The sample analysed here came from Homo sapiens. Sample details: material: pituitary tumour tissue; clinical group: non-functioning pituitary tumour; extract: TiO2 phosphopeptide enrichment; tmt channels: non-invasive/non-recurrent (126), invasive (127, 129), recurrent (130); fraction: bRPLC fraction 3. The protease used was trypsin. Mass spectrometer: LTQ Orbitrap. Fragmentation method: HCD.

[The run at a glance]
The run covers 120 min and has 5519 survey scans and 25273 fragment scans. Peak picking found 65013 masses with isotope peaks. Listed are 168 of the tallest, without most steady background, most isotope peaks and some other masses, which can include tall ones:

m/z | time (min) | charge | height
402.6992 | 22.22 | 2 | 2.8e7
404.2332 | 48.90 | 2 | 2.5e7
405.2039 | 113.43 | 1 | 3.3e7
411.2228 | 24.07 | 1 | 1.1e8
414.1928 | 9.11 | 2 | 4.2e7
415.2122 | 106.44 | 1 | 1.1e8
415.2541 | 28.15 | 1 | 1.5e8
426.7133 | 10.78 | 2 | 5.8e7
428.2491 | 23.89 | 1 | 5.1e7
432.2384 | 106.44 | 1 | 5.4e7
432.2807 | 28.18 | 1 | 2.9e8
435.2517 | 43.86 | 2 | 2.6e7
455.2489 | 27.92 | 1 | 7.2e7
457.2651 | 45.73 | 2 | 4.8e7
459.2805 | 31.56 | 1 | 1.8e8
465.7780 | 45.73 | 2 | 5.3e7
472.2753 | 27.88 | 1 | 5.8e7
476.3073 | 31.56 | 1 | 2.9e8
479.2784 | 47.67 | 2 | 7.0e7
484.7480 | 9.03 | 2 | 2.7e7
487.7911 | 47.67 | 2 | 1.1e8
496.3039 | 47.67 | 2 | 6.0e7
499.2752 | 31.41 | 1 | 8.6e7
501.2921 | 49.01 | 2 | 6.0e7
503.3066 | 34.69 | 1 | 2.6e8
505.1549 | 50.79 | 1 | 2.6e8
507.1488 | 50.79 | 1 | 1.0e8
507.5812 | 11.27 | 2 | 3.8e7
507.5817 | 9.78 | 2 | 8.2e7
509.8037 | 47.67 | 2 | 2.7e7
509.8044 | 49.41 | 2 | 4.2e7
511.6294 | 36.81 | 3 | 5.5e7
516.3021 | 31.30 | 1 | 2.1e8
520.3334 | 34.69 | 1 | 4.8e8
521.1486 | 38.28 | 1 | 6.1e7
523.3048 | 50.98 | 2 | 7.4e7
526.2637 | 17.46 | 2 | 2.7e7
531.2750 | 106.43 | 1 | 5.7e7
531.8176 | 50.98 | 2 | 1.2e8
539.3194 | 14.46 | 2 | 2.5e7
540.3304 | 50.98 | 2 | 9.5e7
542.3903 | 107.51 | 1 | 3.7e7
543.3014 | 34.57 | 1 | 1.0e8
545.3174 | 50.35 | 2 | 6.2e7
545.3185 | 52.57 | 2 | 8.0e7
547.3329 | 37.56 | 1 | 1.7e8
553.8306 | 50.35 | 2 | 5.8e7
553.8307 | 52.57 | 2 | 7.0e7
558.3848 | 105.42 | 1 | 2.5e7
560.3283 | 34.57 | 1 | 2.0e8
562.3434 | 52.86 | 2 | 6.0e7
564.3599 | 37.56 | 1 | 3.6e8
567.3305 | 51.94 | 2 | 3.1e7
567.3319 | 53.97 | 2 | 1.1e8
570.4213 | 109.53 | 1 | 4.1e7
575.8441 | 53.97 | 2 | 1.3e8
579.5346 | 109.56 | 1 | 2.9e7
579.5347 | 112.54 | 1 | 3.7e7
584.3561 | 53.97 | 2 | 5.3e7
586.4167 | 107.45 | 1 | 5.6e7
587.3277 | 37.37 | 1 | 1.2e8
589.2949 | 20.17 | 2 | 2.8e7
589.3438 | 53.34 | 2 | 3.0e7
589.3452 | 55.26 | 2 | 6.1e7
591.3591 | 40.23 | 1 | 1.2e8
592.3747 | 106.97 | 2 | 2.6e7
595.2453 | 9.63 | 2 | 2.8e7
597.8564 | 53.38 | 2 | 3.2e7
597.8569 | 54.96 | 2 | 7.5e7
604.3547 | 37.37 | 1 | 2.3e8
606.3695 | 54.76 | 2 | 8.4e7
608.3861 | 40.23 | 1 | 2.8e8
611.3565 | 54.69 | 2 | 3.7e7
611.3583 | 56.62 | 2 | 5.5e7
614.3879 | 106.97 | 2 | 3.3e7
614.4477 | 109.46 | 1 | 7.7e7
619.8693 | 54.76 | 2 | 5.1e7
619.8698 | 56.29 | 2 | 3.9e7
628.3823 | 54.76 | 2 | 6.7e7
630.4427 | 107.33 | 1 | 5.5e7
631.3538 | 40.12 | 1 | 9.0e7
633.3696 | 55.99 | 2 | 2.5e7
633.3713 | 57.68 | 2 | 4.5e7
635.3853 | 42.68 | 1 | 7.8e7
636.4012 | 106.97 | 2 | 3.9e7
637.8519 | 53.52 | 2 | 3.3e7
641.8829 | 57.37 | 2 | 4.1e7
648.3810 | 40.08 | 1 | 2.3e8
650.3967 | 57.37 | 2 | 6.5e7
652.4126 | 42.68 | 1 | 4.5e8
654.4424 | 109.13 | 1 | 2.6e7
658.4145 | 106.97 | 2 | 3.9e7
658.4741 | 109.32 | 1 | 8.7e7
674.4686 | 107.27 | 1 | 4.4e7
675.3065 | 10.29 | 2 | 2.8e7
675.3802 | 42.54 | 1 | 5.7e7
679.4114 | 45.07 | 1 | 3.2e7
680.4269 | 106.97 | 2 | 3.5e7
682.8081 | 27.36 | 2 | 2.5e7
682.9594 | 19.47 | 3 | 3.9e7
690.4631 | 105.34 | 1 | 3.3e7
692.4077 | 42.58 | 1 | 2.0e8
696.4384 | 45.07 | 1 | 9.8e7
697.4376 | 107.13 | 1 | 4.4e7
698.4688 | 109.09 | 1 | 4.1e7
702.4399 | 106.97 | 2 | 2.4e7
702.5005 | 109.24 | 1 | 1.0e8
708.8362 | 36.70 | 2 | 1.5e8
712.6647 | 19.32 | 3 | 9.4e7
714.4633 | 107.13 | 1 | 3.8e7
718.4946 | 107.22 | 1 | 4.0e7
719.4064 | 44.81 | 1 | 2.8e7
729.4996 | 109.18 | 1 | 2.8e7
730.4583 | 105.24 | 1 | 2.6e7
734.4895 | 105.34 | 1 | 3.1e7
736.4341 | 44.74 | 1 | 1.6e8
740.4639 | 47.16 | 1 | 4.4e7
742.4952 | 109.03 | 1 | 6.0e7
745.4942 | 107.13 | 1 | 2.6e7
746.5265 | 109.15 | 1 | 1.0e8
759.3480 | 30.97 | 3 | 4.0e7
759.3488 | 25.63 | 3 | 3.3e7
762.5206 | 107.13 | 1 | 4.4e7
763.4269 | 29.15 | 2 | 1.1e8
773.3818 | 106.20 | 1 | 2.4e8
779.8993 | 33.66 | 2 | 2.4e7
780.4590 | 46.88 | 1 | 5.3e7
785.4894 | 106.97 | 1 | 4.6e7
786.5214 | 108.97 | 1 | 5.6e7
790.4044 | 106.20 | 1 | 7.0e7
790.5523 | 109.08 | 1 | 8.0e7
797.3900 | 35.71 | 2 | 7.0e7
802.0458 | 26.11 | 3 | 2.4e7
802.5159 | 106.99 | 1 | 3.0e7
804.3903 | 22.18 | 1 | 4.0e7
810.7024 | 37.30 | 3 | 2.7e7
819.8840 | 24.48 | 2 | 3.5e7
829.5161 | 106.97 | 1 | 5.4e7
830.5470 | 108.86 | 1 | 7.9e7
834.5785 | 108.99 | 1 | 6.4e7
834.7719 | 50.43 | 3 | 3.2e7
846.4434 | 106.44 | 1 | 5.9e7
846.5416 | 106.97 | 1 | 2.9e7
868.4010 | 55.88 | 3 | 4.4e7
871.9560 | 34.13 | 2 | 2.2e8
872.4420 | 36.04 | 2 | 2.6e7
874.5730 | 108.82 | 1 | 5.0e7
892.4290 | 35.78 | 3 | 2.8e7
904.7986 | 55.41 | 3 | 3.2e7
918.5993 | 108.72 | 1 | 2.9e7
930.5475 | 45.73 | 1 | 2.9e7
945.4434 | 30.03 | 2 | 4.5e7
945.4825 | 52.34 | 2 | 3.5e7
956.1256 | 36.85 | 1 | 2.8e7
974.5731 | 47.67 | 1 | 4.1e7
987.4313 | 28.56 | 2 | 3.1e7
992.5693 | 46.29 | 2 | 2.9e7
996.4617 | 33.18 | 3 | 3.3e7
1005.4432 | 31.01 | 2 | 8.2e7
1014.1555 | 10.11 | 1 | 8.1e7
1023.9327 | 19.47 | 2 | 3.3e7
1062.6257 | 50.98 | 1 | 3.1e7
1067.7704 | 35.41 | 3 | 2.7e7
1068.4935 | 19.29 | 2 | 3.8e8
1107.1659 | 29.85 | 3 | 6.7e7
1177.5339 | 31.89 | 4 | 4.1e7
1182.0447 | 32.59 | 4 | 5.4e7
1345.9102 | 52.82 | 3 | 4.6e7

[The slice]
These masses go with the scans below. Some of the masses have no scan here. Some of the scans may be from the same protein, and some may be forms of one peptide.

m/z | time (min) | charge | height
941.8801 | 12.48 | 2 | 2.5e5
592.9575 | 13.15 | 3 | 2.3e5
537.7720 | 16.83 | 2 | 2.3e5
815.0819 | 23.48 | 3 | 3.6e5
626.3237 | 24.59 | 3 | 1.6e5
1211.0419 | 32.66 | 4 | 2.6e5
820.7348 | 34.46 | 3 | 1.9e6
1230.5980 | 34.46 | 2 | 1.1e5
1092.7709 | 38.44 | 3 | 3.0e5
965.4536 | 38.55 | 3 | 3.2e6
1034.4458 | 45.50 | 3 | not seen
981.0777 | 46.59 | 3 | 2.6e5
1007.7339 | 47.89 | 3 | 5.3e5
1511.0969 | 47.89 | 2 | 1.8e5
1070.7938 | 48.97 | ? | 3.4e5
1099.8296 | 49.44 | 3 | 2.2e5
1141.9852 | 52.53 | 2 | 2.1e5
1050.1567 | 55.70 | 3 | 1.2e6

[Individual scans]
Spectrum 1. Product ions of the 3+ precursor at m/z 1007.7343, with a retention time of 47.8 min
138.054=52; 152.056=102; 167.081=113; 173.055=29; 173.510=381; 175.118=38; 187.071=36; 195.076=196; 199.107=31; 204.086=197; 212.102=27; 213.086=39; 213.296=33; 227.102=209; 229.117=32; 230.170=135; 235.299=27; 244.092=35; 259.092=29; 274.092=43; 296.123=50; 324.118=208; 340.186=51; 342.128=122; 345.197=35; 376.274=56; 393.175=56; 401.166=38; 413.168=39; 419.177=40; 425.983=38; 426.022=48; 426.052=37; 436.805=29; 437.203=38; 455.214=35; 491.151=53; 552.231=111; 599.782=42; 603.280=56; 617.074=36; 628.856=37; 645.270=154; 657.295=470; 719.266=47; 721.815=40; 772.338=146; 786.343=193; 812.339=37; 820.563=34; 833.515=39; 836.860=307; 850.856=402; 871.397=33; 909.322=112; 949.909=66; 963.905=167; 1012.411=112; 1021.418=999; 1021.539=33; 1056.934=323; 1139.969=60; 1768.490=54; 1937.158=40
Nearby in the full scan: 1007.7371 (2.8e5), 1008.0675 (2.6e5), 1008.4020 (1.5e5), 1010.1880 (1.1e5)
Fragment annotation: 173.055 = y2-H2O+ | 187.071 = DA internal | 199.107 = EP-CO internal | 227.102 = EP internal | 229.117 = LD internal | 230.170 = cleaved tag | 259.092 = EE internal | 324.118 = PED-H2O internal | 340.186 = PEL internal | 342.128 = PED internal | 345.197 = b1+ | 401.166 = y4-H2O+ | 413.168 = PEDA internal | 419.177 = y4+ | 455.214 = PELD internal | 491.151 = PS[Phospho]PE internal | 599.782 = b7++ | 603.280 = b3+ | 645.270 = y6+ | 657.295 = b8++ | 719.266 = PS[Phospho]PELD internal | 721.815 = b9++ | 786.343 = b10++ | 850.856 = b11++ | 871.397 = b5-NH3+ | 909.322 = y8+ | 963.905 = b13++ | 1012.411 = b14-H2O++ | 1021.418 = b14++ | 1056.934 = b15++ | 1139.969 = b17-H3PO4++
First choice: [TMT6plex]-DEEERYFDEEEPEDAPS[Phospho]PELDGD 0.99
Protein: Coiled-coil domain-containing protein 97 (CCDC97, Q96F63)

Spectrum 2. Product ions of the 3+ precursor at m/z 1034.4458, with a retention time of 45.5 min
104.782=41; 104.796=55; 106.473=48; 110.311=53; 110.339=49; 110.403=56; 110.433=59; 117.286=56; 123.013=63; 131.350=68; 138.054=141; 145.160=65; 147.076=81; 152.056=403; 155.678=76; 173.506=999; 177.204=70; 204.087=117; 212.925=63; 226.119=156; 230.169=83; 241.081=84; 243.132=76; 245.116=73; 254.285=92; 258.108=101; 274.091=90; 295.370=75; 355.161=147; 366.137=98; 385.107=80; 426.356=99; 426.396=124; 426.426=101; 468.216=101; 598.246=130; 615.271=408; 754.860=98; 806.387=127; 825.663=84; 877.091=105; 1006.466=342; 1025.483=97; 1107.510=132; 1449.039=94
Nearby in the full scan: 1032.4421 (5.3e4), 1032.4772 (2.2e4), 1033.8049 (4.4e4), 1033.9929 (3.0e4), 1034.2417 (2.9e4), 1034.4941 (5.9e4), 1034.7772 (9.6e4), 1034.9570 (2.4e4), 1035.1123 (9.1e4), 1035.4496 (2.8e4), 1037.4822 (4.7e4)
Fragment annotation: 147.076 = y1+ | 230.169 = cleaved tag | 355.161 = EPQ internal | 598.246 = y5-NH3+ | 615.271 = y5+ | 806.387 = b5+ | 1006.466 = b7+ | 1107.510 = b8+
First choice: [TMT6plex]-SISC[Carbamidomethyl]EEATC[Carbamidomethyl]SDTSESILEEEPQENQ 0.60
Protein: Unconventional prefoldin RPB5 interactor 1 (URI1, O94763), if the peptide is right

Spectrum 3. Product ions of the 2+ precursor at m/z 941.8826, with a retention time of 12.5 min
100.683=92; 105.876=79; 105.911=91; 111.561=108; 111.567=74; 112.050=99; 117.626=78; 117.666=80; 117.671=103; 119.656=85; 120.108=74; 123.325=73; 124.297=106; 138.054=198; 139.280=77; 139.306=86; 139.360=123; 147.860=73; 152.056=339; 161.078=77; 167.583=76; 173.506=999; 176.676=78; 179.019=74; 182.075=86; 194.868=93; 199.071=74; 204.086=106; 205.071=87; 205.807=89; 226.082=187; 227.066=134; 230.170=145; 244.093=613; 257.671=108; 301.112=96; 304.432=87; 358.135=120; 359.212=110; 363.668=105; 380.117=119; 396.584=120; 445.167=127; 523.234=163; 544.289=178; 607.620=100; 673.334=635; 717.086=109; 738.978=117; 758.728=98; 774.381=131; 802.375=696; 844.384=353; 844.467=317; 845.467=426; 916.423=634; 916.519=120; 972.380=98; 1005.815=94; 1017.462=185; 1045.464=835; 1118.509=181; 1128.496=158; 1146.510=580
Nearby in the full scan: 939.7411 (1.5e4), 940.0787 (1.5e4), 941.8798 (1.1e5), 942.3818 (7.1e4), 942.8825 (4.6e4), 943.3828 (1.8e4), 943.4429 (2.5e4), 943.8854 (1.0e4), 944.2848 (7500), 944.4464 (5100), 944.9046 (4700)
Fragment annotation: 230.170 = cleaved tag | 244.093 = y2-H2O+ | 301.112 = GNE internal | 358.135 = y3-H2O+ | 359.212 = b1+ | 544.289 = b3+ | 673.334 = b4+ | 774.381 = a5+ | 802.375 = b5+ | 916.423 = b6+ | 1017.462 = a7+ | 1045.464 = b7+ | 1118.509 = a8+ | 1128.496 = b8-H2O+ | 1146.510 = b8+
First choice: [TMT6plex]-EGQEENETC[Carbamidomethyl]SGGNEN 0.99
Protein: Elongation factor-like GTPase 1 (EFL1, Q7Z2Z2)

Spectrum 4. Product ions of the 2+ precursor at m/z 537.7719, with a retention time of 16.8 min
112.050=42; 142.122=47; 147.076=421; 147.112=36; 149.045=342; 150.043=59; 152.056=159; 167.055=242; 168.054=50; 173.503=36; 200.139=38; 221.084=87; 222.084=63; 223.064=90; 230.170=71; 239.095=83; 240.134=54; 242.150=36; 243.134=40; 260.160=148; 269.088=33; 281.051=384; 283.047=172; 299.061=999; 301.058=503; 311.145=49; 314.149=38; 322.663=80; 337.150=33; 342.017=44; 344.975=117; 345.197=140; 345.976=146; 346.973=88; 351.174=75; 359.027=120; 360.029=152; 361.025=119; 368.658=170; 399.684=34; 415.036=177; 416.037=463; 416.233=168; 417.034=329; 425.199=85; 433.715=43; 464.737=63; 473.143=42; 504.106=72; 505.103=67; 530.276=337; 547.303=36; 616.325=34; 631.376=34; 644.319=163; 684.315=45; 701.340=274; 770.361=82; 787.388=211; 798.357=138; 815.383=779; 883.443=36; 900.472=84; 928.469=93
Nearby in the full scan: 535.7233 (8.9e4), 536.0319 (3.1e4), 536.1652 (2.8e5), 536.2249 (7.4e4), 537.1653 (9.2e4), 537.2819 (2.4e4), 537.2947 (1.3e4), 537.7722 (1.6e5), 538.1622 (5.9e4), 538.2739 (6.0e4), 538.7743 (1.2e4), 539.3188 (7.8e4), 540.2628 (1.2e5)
Fragment annotation: 147.076 = y1+ | 230.170 = cleaved tag | 242.150 = y2-H2O+ | 243.134 = y2-NH3+ | 260.160 = y2+ | 345.197 = b1+ | 416.233 = b2+ | 530.276 = b3+ | 616.325 = a4+ | 644.319 = b4+ | 684.315 = b5-NH3+ | 701.340 = b5+ | 787.388 = a6+ | 798.357 = b6-NH3+ | 815.383 = b6+ | 900.472 = a7+ | 928.469 = b7+
First choice: [TMT6plex]-DANNGNLQ 0.99
Protein: Lupus La protein (SSB, P05455)

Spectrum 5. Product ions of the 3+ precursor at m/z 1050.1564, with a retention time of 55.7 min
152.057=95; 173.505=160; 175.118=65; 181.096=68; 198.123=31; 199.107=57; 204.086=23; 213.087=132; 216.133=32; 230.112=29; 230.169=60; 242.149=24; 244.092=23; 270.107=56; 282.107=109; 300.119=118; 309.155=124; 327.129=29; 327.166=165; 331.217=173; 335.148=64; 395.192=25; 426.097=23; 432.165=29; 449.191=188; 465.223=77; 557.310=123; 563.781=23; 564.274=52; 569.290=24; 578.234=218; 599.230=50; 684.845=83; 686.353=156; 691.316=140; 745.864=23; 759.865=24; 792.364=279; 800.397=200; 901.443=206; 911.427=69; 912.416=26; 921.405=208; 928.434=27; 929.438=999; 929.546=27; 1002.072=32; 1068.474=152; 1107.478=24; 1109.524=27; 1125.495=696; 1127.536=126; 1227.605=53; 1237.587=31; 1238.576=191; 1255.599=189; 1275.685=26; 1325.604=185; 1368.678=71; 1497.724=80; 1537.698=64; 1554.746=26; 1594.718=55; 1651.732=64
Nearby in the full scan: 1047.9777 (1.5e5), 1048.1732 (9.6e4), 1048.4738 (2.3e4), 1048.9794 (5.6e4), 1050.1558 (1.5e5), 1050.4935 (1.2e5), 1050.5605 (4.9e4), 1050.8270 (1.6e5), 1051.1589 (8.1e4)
Fragment annotation: 175.118 = y1+ | 181.096 = PT-H2O internal | 199.107 = PT internal | 213.087 = PD internal | 230.112 = TQ internal | 230.169 = cleaved tag | 242.149 = QL internal | 244.092 = EN internal | 270.107 = GPD internal | 282.107 = PDS-H2O internal | 300.119 = PDS internal | 309.155 = PTQ-H2O internal | 327.129 = GGPD internal | 327.166 = PTQ internal | 331.217 = b1+ | 335.148 = y2+ | 432.165 = y3-NH3+ | 449.191 = y3+ | 557.310 = b3+ | 569.290 = PTQLE internal | 578.234 = y4+ | 599.230 = PEENE internal | 686.353 = b4+ | 691.316 = y5+ | 792.364 = y6+ | 800.397 = b5+ | 901.443 = a6+ | 911.427 = b6-H2O+ | 912.416 = b6-NH3+ | 921.405 = y7+ | 929.438 = b6+ | 1068.474 = y8+ | 1107.478 = y9-H2O+ | 1109.524 = b8-H2O+ | 1125.495 = y9+ | 1127.536 = b8+ | 1227.605 = a9+ | 1237.587 = b9-H2O+ | 1238.576 = y10+ | 1255.599 = b9+ | 1325.604 = y11+ | 1368.678 = b10+ | 1497.724 = b11+ | 1537.698 = y13+ | 1554.746 = b12+ | 1594.718 = y14+ | 1651.732 = y15+
First choice: [TMT6plex]-TPEENEPTQLEGGPDSLGFETLENC[Carbamidomethyl]R 0.99
Protein: N-acetylglucosamine-1-phosphotransferase subunit gamma (GNPTG, Q9UJJ9)

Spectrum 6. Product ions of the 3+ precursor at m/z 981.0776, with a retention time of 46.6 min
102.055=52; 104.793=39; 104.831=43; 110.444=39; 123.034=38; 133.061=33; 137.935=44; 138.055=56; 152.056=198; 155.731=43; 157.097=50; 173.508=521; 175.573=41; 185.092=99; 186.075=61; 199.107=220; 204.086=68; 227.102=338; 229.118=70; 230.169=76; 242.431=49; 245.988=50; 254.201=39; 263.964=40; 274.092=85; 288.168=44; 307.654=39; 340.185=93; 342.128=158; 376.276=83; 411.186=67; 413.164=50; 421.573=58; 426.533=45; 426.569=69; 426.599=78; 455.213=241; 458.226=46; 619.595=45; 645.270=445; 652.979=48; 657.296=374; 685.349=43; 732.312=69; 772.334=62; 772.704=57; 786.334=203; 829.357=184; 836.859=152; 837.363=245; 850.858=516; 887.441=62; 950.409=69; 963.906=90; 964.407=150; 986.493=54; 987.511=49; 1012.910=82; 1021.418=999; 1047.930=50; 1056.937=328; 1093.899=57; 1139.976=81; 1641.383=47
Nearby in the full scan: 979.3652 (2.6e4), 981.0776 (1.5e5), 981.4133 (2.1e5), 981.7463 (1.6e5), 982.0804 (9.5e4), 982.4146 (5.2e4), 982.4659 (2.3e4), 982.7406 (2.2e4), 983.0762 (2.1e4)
Relative to scan 1, this peptide measures about 79.97 Da lighter. Recurring here: scan 1's b8++, b10++, b11++, b13++, b14++, b15++ and y6+. Moved by the same mass: that scan's y8+ to 829.357.
Fragment annotation: 102.055 = Imm-E | 157.097 = PS-CO internal | 185.092 = PS internal | 199.107 = EP-CO internal | 227.102 = EP internal | 229.118 = LD internal | 230.169 = cleaved tag | 340.185 = PEL internal | 342.128 = PED internal | 411.186 = PSPE internal | 413.164 = PEDA internal | 455.213 = PELD internal | 645.270 = y6+ | 657.296 = b8++ | 786.334 = b10++ | 829.357 = y8+ | 850.858 = b11++ | 963.906 = b13++ | 964.407 = b13++ isotope | 1012.910 = b14-NH3++ | 1021.418 = b14++ | 1047.930 = b15-H2O++ | 1056.937 = b15++ | 1139.976 = b17-H2O++
First choice: [TMT6plex]-DEEERYFDEEEPEDAPSPELDGD 0.90
Protein: Coiled-coil domain-containing protein 97 (CCDC97, Q96F63)

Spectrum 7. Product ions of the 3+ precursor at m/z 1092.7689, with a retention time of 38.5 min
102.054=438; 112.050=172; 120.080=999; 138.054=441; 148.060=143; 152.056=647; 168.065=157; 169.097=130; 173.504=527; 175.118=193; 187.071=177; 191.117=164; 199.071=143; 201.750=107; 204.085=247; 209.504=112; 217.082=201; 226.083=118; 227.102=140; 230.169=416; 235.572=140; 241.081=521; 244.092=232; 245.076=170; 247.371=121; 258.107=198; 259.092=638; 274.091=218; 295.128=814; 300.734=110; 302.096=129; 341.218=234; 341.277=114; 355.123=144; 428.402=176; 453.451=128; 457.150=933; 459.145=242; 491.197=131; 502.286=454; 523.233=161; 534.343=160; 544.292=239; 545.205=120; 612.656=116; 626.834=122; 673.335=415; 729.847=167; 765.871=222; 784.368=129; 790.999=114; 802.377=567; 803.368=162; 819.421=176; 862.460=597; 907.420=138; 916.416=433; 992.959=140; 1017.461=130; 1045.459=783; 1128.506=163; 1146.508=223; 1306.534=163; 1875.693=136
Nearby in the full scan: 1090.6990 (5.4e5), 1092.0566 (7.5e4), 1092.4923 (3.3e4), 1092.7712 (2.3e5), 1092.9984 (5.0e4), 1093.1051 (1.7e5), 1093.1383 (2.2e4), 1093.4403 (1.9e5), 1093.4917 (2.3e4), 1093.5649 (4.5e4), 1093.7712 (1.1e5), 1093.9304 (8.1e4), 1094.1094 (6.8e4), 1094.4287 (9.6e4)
Compared with scan 3, this peptide measures about 1393.53 Da heavier. The peaks in common include that scan's b3+, b4+, b5+, b6+, b7+ and b8+.
Fragment annotation: 102.054 = Imm-E | 120.080 = Imm-F | 148.060 = y1+ | 230.169 = cleaved tag | 295.128 = y2+ | 544.292 = b3+ | 673.335 = b4+ | 784.368 = b5-H2O+ | 802.377 = b5+ | 916.416 = b6+ | 1017.461 = a7+ | 1045.459 = b7+ | 1128.506 = b8-H2O+ | 1146.508 = b8+ | 1306.534 = b9+
First choice: [TMT6plex]-EGQEENETC[Carbamidomethyl]SGGNENQELQDGC[Carbamidomethyl]SEAFE 0.90
Protein: Elongation factor-like GTPase 1 (EFL1, Q7Z2Z2)

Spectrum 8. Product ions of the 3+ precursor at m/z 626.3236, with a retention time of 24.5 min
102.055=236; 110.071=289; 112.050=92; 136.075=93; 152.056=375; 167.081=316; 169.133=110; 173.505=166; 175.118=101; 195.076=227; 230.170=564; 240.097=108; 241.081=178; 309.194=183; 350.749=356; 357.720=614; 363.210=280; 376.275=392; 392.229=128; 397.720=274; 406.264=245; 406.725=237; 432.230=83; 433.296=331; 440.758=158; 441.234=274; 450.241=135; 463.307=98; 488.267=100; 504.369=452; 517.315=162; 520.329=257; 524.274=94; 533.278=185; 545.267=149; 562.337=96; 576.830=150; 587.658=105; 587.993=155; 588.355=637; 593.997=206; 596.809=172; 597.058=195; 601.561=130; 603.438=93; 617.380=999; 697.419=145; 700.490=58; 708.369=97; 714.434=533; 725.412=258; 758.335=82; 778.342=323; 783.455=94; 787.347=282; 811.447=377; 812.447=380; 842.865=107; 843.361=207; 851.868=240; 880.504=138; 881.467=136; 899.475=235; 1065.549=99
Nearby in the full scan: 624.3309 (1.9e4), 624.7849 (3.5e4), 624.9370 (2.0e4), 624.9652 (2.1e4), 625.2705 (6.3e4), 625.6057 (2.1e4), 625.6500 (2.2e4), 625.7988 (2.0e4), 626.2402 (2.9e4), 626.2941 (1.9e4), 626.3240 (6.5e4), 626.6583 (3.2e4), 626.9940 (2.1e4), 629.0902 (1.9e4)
Fragment annotation: 110.071 = Imm-H | 230.170 = cleaved tag | 309.194 = y4++ | 357.720 = y5++ | 363.210 = b5++ | 376.275 = y1+ | 392.229 = y6-H3PO4++ | 397.720 = b6-H2O++ | 406.725 = b6++ | 440.758 = y7-H3PO4++ | 441.234 = b7-H2O++ | 450.241 = b7++ | 463.307 = y2+ | 517.315 = b3+ | 520.329 = y3+ | 533.278 = b9-H3PO4++ | 588.355 = b4+ | 617.380 = y4+ | 697.419 = a5+ | 714.434 = y5+ | 725.412 = b5+ | 783.455 = y6-H3PO4+ | 812.447 = b6+ | 880.504 = y7-H3PO4+ | 881.467 = b7-H2O+ | 899.475 = b7+ | 1065.549 = b9-H3PO4+
First choice: [TMT6plex]-SSIAHSSPS[Phospho]PPGSK[TMT6plex] 0.99
Protein: TOX high mobility group box family member 2 (TOX2, Q96NM4)

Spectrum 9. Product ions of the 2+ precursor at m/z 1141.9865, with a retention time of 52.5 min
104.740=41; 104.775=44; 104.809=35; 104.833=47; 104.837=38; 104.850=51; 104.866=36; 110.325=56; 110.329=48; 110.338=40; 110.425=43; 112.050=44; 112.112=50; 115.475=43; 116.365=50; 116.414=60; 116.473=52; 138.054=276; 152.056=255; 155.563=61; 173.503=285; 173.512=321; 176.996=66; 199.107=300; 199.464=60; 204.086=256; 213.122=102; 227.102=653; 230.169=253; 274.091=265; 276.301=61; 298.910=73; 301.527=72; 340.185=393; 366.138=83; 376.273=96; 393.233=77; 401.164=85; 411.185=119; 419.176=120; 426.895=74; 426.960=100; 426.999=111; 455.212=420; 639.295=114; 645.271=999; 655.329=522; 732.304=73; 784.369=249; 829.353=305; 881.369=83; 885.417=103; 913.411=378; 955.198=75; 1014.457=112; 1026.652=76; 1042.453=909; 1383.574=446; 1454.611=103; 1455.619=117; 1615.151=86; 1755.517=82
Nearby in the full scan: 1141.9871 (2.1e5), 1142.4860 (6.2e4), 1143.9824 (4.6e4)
Fragment annotation: 199.107 = EP-CO internal | 227.102 = EP internal | 230.169 = cleaved tag | 340.185 = PEL internal | 393.233 = b1+ | 401.164 = y4-H2O+ | 411.185 = PSPE internal | 419.176 = y4+ | 455.212 = PELD internal | 639.295 = PSPELD internal | 645.271 = y6+ | 655.329 = b3+ | 732.304 = y7+ | 784.369 = b4+ | 829.353 = y8+ | 885.417 = a5+ | 913.411 = b5+ | 1014.457 = a6+ | 1042.453 = b6+ | 1383.574 = b9+ | 1454.611 = b10+ | 1455.619 = b10+ isotope
First choice: [TMT6plex]-YFDEEEPEDAPSPELDGD 0.99
Protein: Coiled-coil domain-containing protein 97 (CCDC97, Q96F63)

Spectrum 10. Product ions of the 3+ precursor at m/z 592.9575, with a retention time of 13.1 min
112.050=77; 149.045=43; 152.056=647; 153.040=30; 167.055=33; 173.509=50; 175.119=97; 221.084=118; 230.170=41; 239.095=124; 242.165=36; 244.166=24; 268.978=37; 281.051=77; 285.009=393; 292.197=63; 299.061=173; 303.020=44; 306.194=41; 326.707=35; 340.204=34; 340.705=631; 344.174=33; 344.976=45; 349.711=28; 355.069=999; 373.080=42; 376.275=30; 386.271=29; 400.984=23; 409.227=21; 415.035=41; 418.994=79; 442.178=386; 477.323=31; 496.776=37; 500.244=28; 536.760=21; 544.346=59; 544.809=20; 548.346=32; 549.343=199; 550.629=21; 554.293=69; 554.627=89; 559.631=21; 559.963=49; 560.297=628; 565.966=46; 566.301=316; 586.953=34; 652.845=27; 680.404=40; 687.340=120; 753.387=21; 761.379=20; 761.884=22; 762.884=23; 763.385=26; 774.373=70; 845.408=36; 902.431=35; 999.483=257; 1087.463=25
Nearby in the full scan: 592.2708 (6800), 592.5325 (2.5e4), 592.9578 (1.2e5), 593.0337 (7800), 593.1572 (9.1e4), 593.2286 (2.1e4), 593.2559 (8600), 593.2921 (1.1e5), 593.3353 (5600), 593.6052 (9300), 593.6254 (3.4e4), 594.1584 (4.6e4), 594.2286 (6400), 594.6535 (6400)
Fragment annotation: 175.119 = y1+ | 230.170 = cleaved tag | 242.165 = b2++ | 306.194 = b3++ | 340.705 = b4-H3PO4++ | 344.174 = y6++ | 386.271 = b1+ | 496.776 = b8-H3PO4++ | 500.244 = y10++ | 536.760 = b8-H2O++ | 560.297 = precursor-H3PO4+++ | 586.953 = precursor-H2O+++ | 652.845 = b11-H3PO4++ | 680.404 = b4-H3PO4+ | 687.340 = y6+ | 774.373 = y7+ | 845.408 = y8+ | 902.431 = y9+ | 999.483 = y10+
First choice: [TMT6plex]-RPQS[Phospho]PGASPSQAER 0.99
Protein: Msx2-interacting protein (SPEN, Q96T58)

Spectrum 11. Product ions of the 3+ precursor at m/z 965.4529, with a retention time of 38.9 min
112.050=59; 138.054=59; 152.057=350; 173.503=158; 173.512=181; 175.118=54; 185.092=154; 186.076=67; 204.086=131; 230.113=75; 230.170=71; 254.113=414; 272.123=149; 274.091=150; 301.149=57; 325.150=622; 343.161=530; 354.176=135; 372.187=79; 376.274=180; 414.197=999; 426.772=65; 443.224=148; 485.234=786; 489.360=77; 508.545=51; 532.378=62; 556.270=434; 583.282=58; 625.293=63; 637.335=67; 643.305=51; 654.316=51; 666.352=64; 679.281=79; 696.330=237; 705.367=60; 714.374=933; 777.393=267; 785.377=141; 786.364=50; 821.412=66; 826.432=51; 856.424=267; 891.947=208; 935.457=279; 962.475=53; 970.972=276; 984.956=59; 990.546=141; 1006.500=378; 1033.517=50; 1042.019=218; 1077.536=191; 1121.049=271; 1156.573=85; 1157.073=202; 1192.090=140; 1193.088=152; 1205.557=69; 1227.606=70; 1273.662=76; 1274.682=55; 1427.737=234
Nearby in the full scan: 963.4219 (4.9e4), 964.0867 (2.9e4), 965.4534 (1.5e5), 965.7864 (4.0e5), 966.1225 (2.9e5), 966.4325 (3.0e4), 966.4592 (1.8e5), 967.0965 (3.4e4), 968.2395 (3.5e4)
Fragment annotation: 175.118 = y1+ | 185.092 = b2+ | 230.113 = ASA internal | 230.170 = cleaved tag | 254.113 = b3-H2O+ | 272.123 = b3+ | 301.149 = ASAA internal | 325.150 = b4-H2O+ | 343.161 = b4+ | 414.197 = b5+ | 485.234 = b6+ | 532.378 = y2+ | 556.270 = b7+ | 625.293 = b8-H2O+ | 637.335 = y11++ | 643.305 = b8+ | 696.330 = b9-H2O+ | 705.367 = y13-H2O++ | 714.374 = y13++ | 777.393 = y15-H3PO4++ | 785.377 = b10+ | 856.424 = b11+ | 891.947 = y18-H3PO4++ | 935.457 = y19-H3PO4++ | 970.972 = y20-H3PO4++ | 990.546 = y8+ | 1006.500 = y21-H3PO4++ | 1042.019 = y22-H3PO4++ | 1077.536 = y23-H3PO4++ | 1121.049 = y24-H3PO4++ | 1156.573 = b15+ | 1192.090 = y26-H3PO4++ | 1205.557 = y25++ | 1227.606 = y27-H3PO4++ | 1273.662 = y11+ | 1427.737 = y13+
First choice: [Acetyl]-AASAAAASAAAASAASGS[Phospho]PGPGEGSAGGEK[TMT6plex]R 0.95
Protein: Transcription intermediary factor 1-beta (TRIM28, Q13263)

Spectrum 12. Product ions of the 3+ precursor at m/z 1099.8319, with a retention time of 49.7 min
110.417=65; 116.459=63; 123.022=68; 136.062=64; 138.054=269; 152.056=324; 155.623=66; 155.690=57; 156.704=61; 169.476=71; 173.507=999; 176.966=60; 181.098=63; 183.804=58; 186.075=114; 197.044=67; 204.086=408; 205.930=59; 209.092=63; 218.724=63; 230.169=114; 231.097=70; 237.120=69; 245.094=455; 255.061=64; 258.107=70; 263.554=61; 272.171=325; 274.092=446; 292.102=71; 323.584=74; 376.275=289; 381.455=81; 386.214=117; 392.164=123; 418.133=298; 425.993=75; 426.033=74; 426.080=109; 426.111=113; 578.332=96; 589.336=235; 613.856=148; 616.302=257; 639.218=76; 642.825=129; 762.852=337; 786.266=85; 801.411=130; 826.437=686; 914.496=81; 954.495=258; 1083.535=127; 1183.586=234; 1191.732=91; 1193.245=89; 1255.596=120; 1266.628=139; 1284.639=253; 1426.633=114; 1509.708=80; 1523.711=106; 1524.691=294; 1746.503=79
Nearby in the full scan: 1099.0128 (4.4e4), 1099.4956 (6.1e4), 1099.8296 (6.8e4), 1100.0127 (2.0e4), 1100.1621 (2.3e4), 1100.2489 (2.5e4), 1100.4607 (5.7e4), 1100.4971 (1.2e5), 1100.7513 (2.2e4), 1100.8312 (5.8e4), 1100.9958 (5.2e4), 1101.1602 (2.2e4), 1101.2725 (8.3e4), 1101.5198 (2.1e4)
Fragment annotation: no assignments
First choice: no peptide assigned

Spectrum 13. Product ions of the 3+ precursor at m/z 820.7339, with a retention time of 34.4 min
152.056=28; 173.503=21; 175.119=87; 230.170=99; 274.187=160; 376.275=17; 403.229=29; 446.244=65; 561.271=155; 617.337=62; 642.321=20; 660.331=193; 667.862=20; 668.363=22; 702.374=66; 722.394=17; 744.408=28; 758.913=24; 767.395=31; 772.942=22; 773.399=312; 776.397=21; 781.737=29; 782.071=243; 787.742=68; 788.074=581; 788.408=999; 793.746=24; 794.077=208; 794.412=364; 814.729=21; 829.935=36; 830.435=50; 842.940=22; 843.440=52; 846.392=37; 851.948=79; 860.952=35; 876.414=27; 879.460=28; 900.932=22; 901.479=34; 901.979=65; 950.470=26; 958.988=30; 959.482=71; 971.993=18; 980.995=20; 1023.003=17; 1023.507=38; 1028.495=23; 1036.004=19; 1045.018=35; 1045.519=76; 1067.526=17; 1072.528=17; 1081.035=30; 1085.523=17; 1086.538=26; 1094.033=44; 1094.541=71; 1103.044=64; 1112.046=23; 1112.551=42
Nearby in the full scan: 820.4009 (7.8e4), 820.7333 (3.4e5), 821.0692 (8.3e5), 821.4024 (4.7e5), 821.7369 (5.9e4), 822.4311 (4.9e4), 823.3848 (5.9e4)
Fragment annotation: 175.119 = y1+ | 230.170 = cleaved tag | 274.187 = y2+ | 403.229 = y3+ | 446.244 = b2+ | 561.271 = b3+ | 617.337 = b7++ | 667.862 = b8++ | 668.363 = b8++ isotope | 702.374 = b9-H3PO4++ | 758.913 = b10-H3PO4++ | 788.074 = precursor-H3PO4+++ | 788.408 = precursor-H3PO4+++ isotope | 814.729 = precursor-H2O+++ | 846.392 = y7+ | 851.948 = b12-H3PO4++ | 876.414 = b6+ | 900.932 = b12++ | 901.479 = y14-H3PO4++ | 901.979 = y14-H3PO4++ isotope | 950.470 = y14++ | 958.988 = y15-H3PO4++ | 959.482 = y8+ | 1028.495 = y9-H3PO4+ | 1045.018 = b15-H3PO4++ | 1045.519 = b15-H3PO4++ isotope
First choice: [TMT6plex]-TDDVSEK[TMT6plex]TS[Phospho]LADQEEVR 0.98
Protein: Phospholipid-transporting ATPase IA (ATP8A1, Q9Y2Q0)

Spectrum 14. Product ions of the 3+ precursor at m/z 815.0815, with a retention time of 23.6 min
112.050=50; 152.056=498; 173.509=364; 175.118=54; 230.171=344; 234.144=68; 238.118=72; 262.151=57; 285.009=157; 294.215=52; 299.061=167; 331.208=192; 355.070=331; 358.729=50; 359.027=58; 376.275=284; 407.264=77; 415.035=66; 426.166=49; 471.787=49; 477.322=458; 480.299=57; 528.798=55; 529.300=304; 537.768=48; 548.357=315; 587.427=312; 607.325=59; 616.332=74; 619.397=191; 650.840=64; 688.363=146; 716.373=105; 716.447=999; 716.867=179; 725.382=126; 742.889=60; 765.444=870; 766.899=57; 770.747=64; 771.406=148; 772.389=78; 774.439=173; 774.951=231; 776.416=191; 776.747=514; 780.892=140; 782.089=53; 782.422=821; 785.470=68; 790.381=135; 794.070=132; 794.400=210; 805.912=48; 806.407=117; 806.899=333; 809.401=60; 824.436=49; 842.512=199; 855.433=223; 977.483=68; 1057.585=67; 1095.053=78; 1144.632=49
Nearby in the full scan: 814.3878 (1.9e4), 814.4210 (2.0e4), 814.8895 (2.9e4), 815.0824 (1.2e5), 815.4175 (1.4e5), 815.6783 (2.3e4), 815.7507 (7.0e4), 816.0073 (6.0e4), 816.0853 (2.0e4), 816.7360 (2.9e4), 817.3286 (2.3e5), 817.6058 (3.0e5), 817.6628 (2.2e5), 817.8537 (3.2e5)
Fragment annotation: 230.171 = cleaved tag | 294.215 = b1++ | 358.729 = y5++ | 376.275 = y1+ | 407.264 = b3++ | 471.787 = b4++ | 477.322 = y2+ | 529.300 = b5++ | 548.357 = y3+ | 587.427 = b1+ | 607.325 = b7-H2O++ | 616.332 = b7++ | 619.397 = y4+ | 650.840 = b8-H2O++ | 716.447 = y5+ | 716.867 = b9++ | 772.389 = b10-NH3++ | 780.892 = b10++ | 782.422 = precursor-H3PO4+++ | 785.470 = y6-H3PO4+ | 809.401 = precursor-NH3+++ | 1057.585 = b5+ | 1144.632 = b6+
First choice: [TMT6plex]-K[TMT6plex]PEEDSSSNQS[Phospho]PAATK[TMT6plex] 0.98
Protein: Reticulon-1 (RTN1, Q16799)

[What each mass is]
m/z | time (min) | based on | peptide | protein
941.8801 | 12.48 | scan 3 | [TMT6plex]-EGQEENETC[Carbamidomethyl]SGGNEN | EFL1
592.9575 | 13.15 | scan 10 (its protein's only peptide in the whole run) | [TMT6plex]-RPQS[Phospho]PGASPSQAER | SPEN (rests on one peptide)
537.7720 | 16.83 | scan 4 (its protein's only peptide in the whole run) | [TMT6plex]-DANNGNLQ | SSB (rests on one peptide)
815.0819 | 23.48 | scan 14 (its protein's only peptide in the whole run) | [TMT6plex]-K[TMT6plex]PEEDSSSNQS[Phospho]PAATK[TMT6plex] | RTN1 (rests on one peptide)
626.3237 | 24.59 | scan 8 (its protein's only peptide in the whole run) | [TMT6plex]-SSIAHSSPS[Phospho]PPGSK[TMT6plex] | TOX2 (rests on one peptide)
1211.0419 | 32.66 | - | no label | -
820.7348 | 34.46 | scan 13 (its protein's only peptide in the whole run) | [TMT6plex]-TDDVSEK[TMT6plex]TS[Phospho]LADQEEVR | ATP8A1 (rests on one peptide)
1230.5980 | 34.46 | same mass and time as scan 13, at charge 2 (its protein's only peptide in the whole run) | [TMT6plex]-TDDVSEK[TMT6plex]TS[Phospho]LADQEEVR | ATP8A1 (rests on one peptide)
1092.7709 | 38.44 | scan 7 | [TMT6plex]-EGQEENETC[Carbamidomethyl]SGGNENQELQDGC[Carbamidomethyl]SEAFE | EFL1
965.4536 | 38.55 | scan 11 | [Acetyl]-AASAAAASAAAASAASGS[Phospho]PGPGEGSAGGEK[TMT6plex]R | TRIM28
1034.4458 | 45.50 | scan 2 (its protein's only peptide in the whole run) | [TMT6plex]-SISC[Carbamidomethyl]EEATC[Carbamidomethyl]SDTSESILEEEPQENQ (uncertain) | URI1, if the peptide is right (rests on one peptide)
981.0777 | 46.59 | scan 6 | [TMT6plex]-DEEERYFDEEEPEDAPSPELDGD | CCDC97
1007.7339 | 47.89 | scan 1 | [TMT6plex]-DEEERYFDEEEPEDAPS[Phospho]PELDGD | CCDC97
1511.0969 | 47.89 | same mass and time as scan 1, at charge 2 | [TMT6plex]-DEEERYFDEEEPEDAPS[Phospho]PELDGD | CCDC97
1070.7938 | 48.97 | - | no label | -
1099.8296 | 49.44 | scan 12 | no label | -
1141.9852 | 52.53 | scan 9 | [TMT6plex]-YFDEEEPEDAPSPELDGD | CCDC97
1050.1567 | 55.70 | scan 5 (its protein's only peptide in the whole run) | [TMT6plex]-TPEENEPTQLEGGPDSLGFETLENC[Carbamidomethyl]R | GNPTG (rests on one peptide)

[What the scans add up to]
- Scans 1, 6 and 9: 2 peptides of Coiled-coil domain-containing protein 97 (CCDC97, Q96F63). These scans cover residues 321-343 of its 343 residues.
- Scans 3 and 7: 2 peptides of Elongation factor-like GTPase 1 (EFL1, Q7Z2Z2). These scans cover residues 913-939 of its 1120 residues.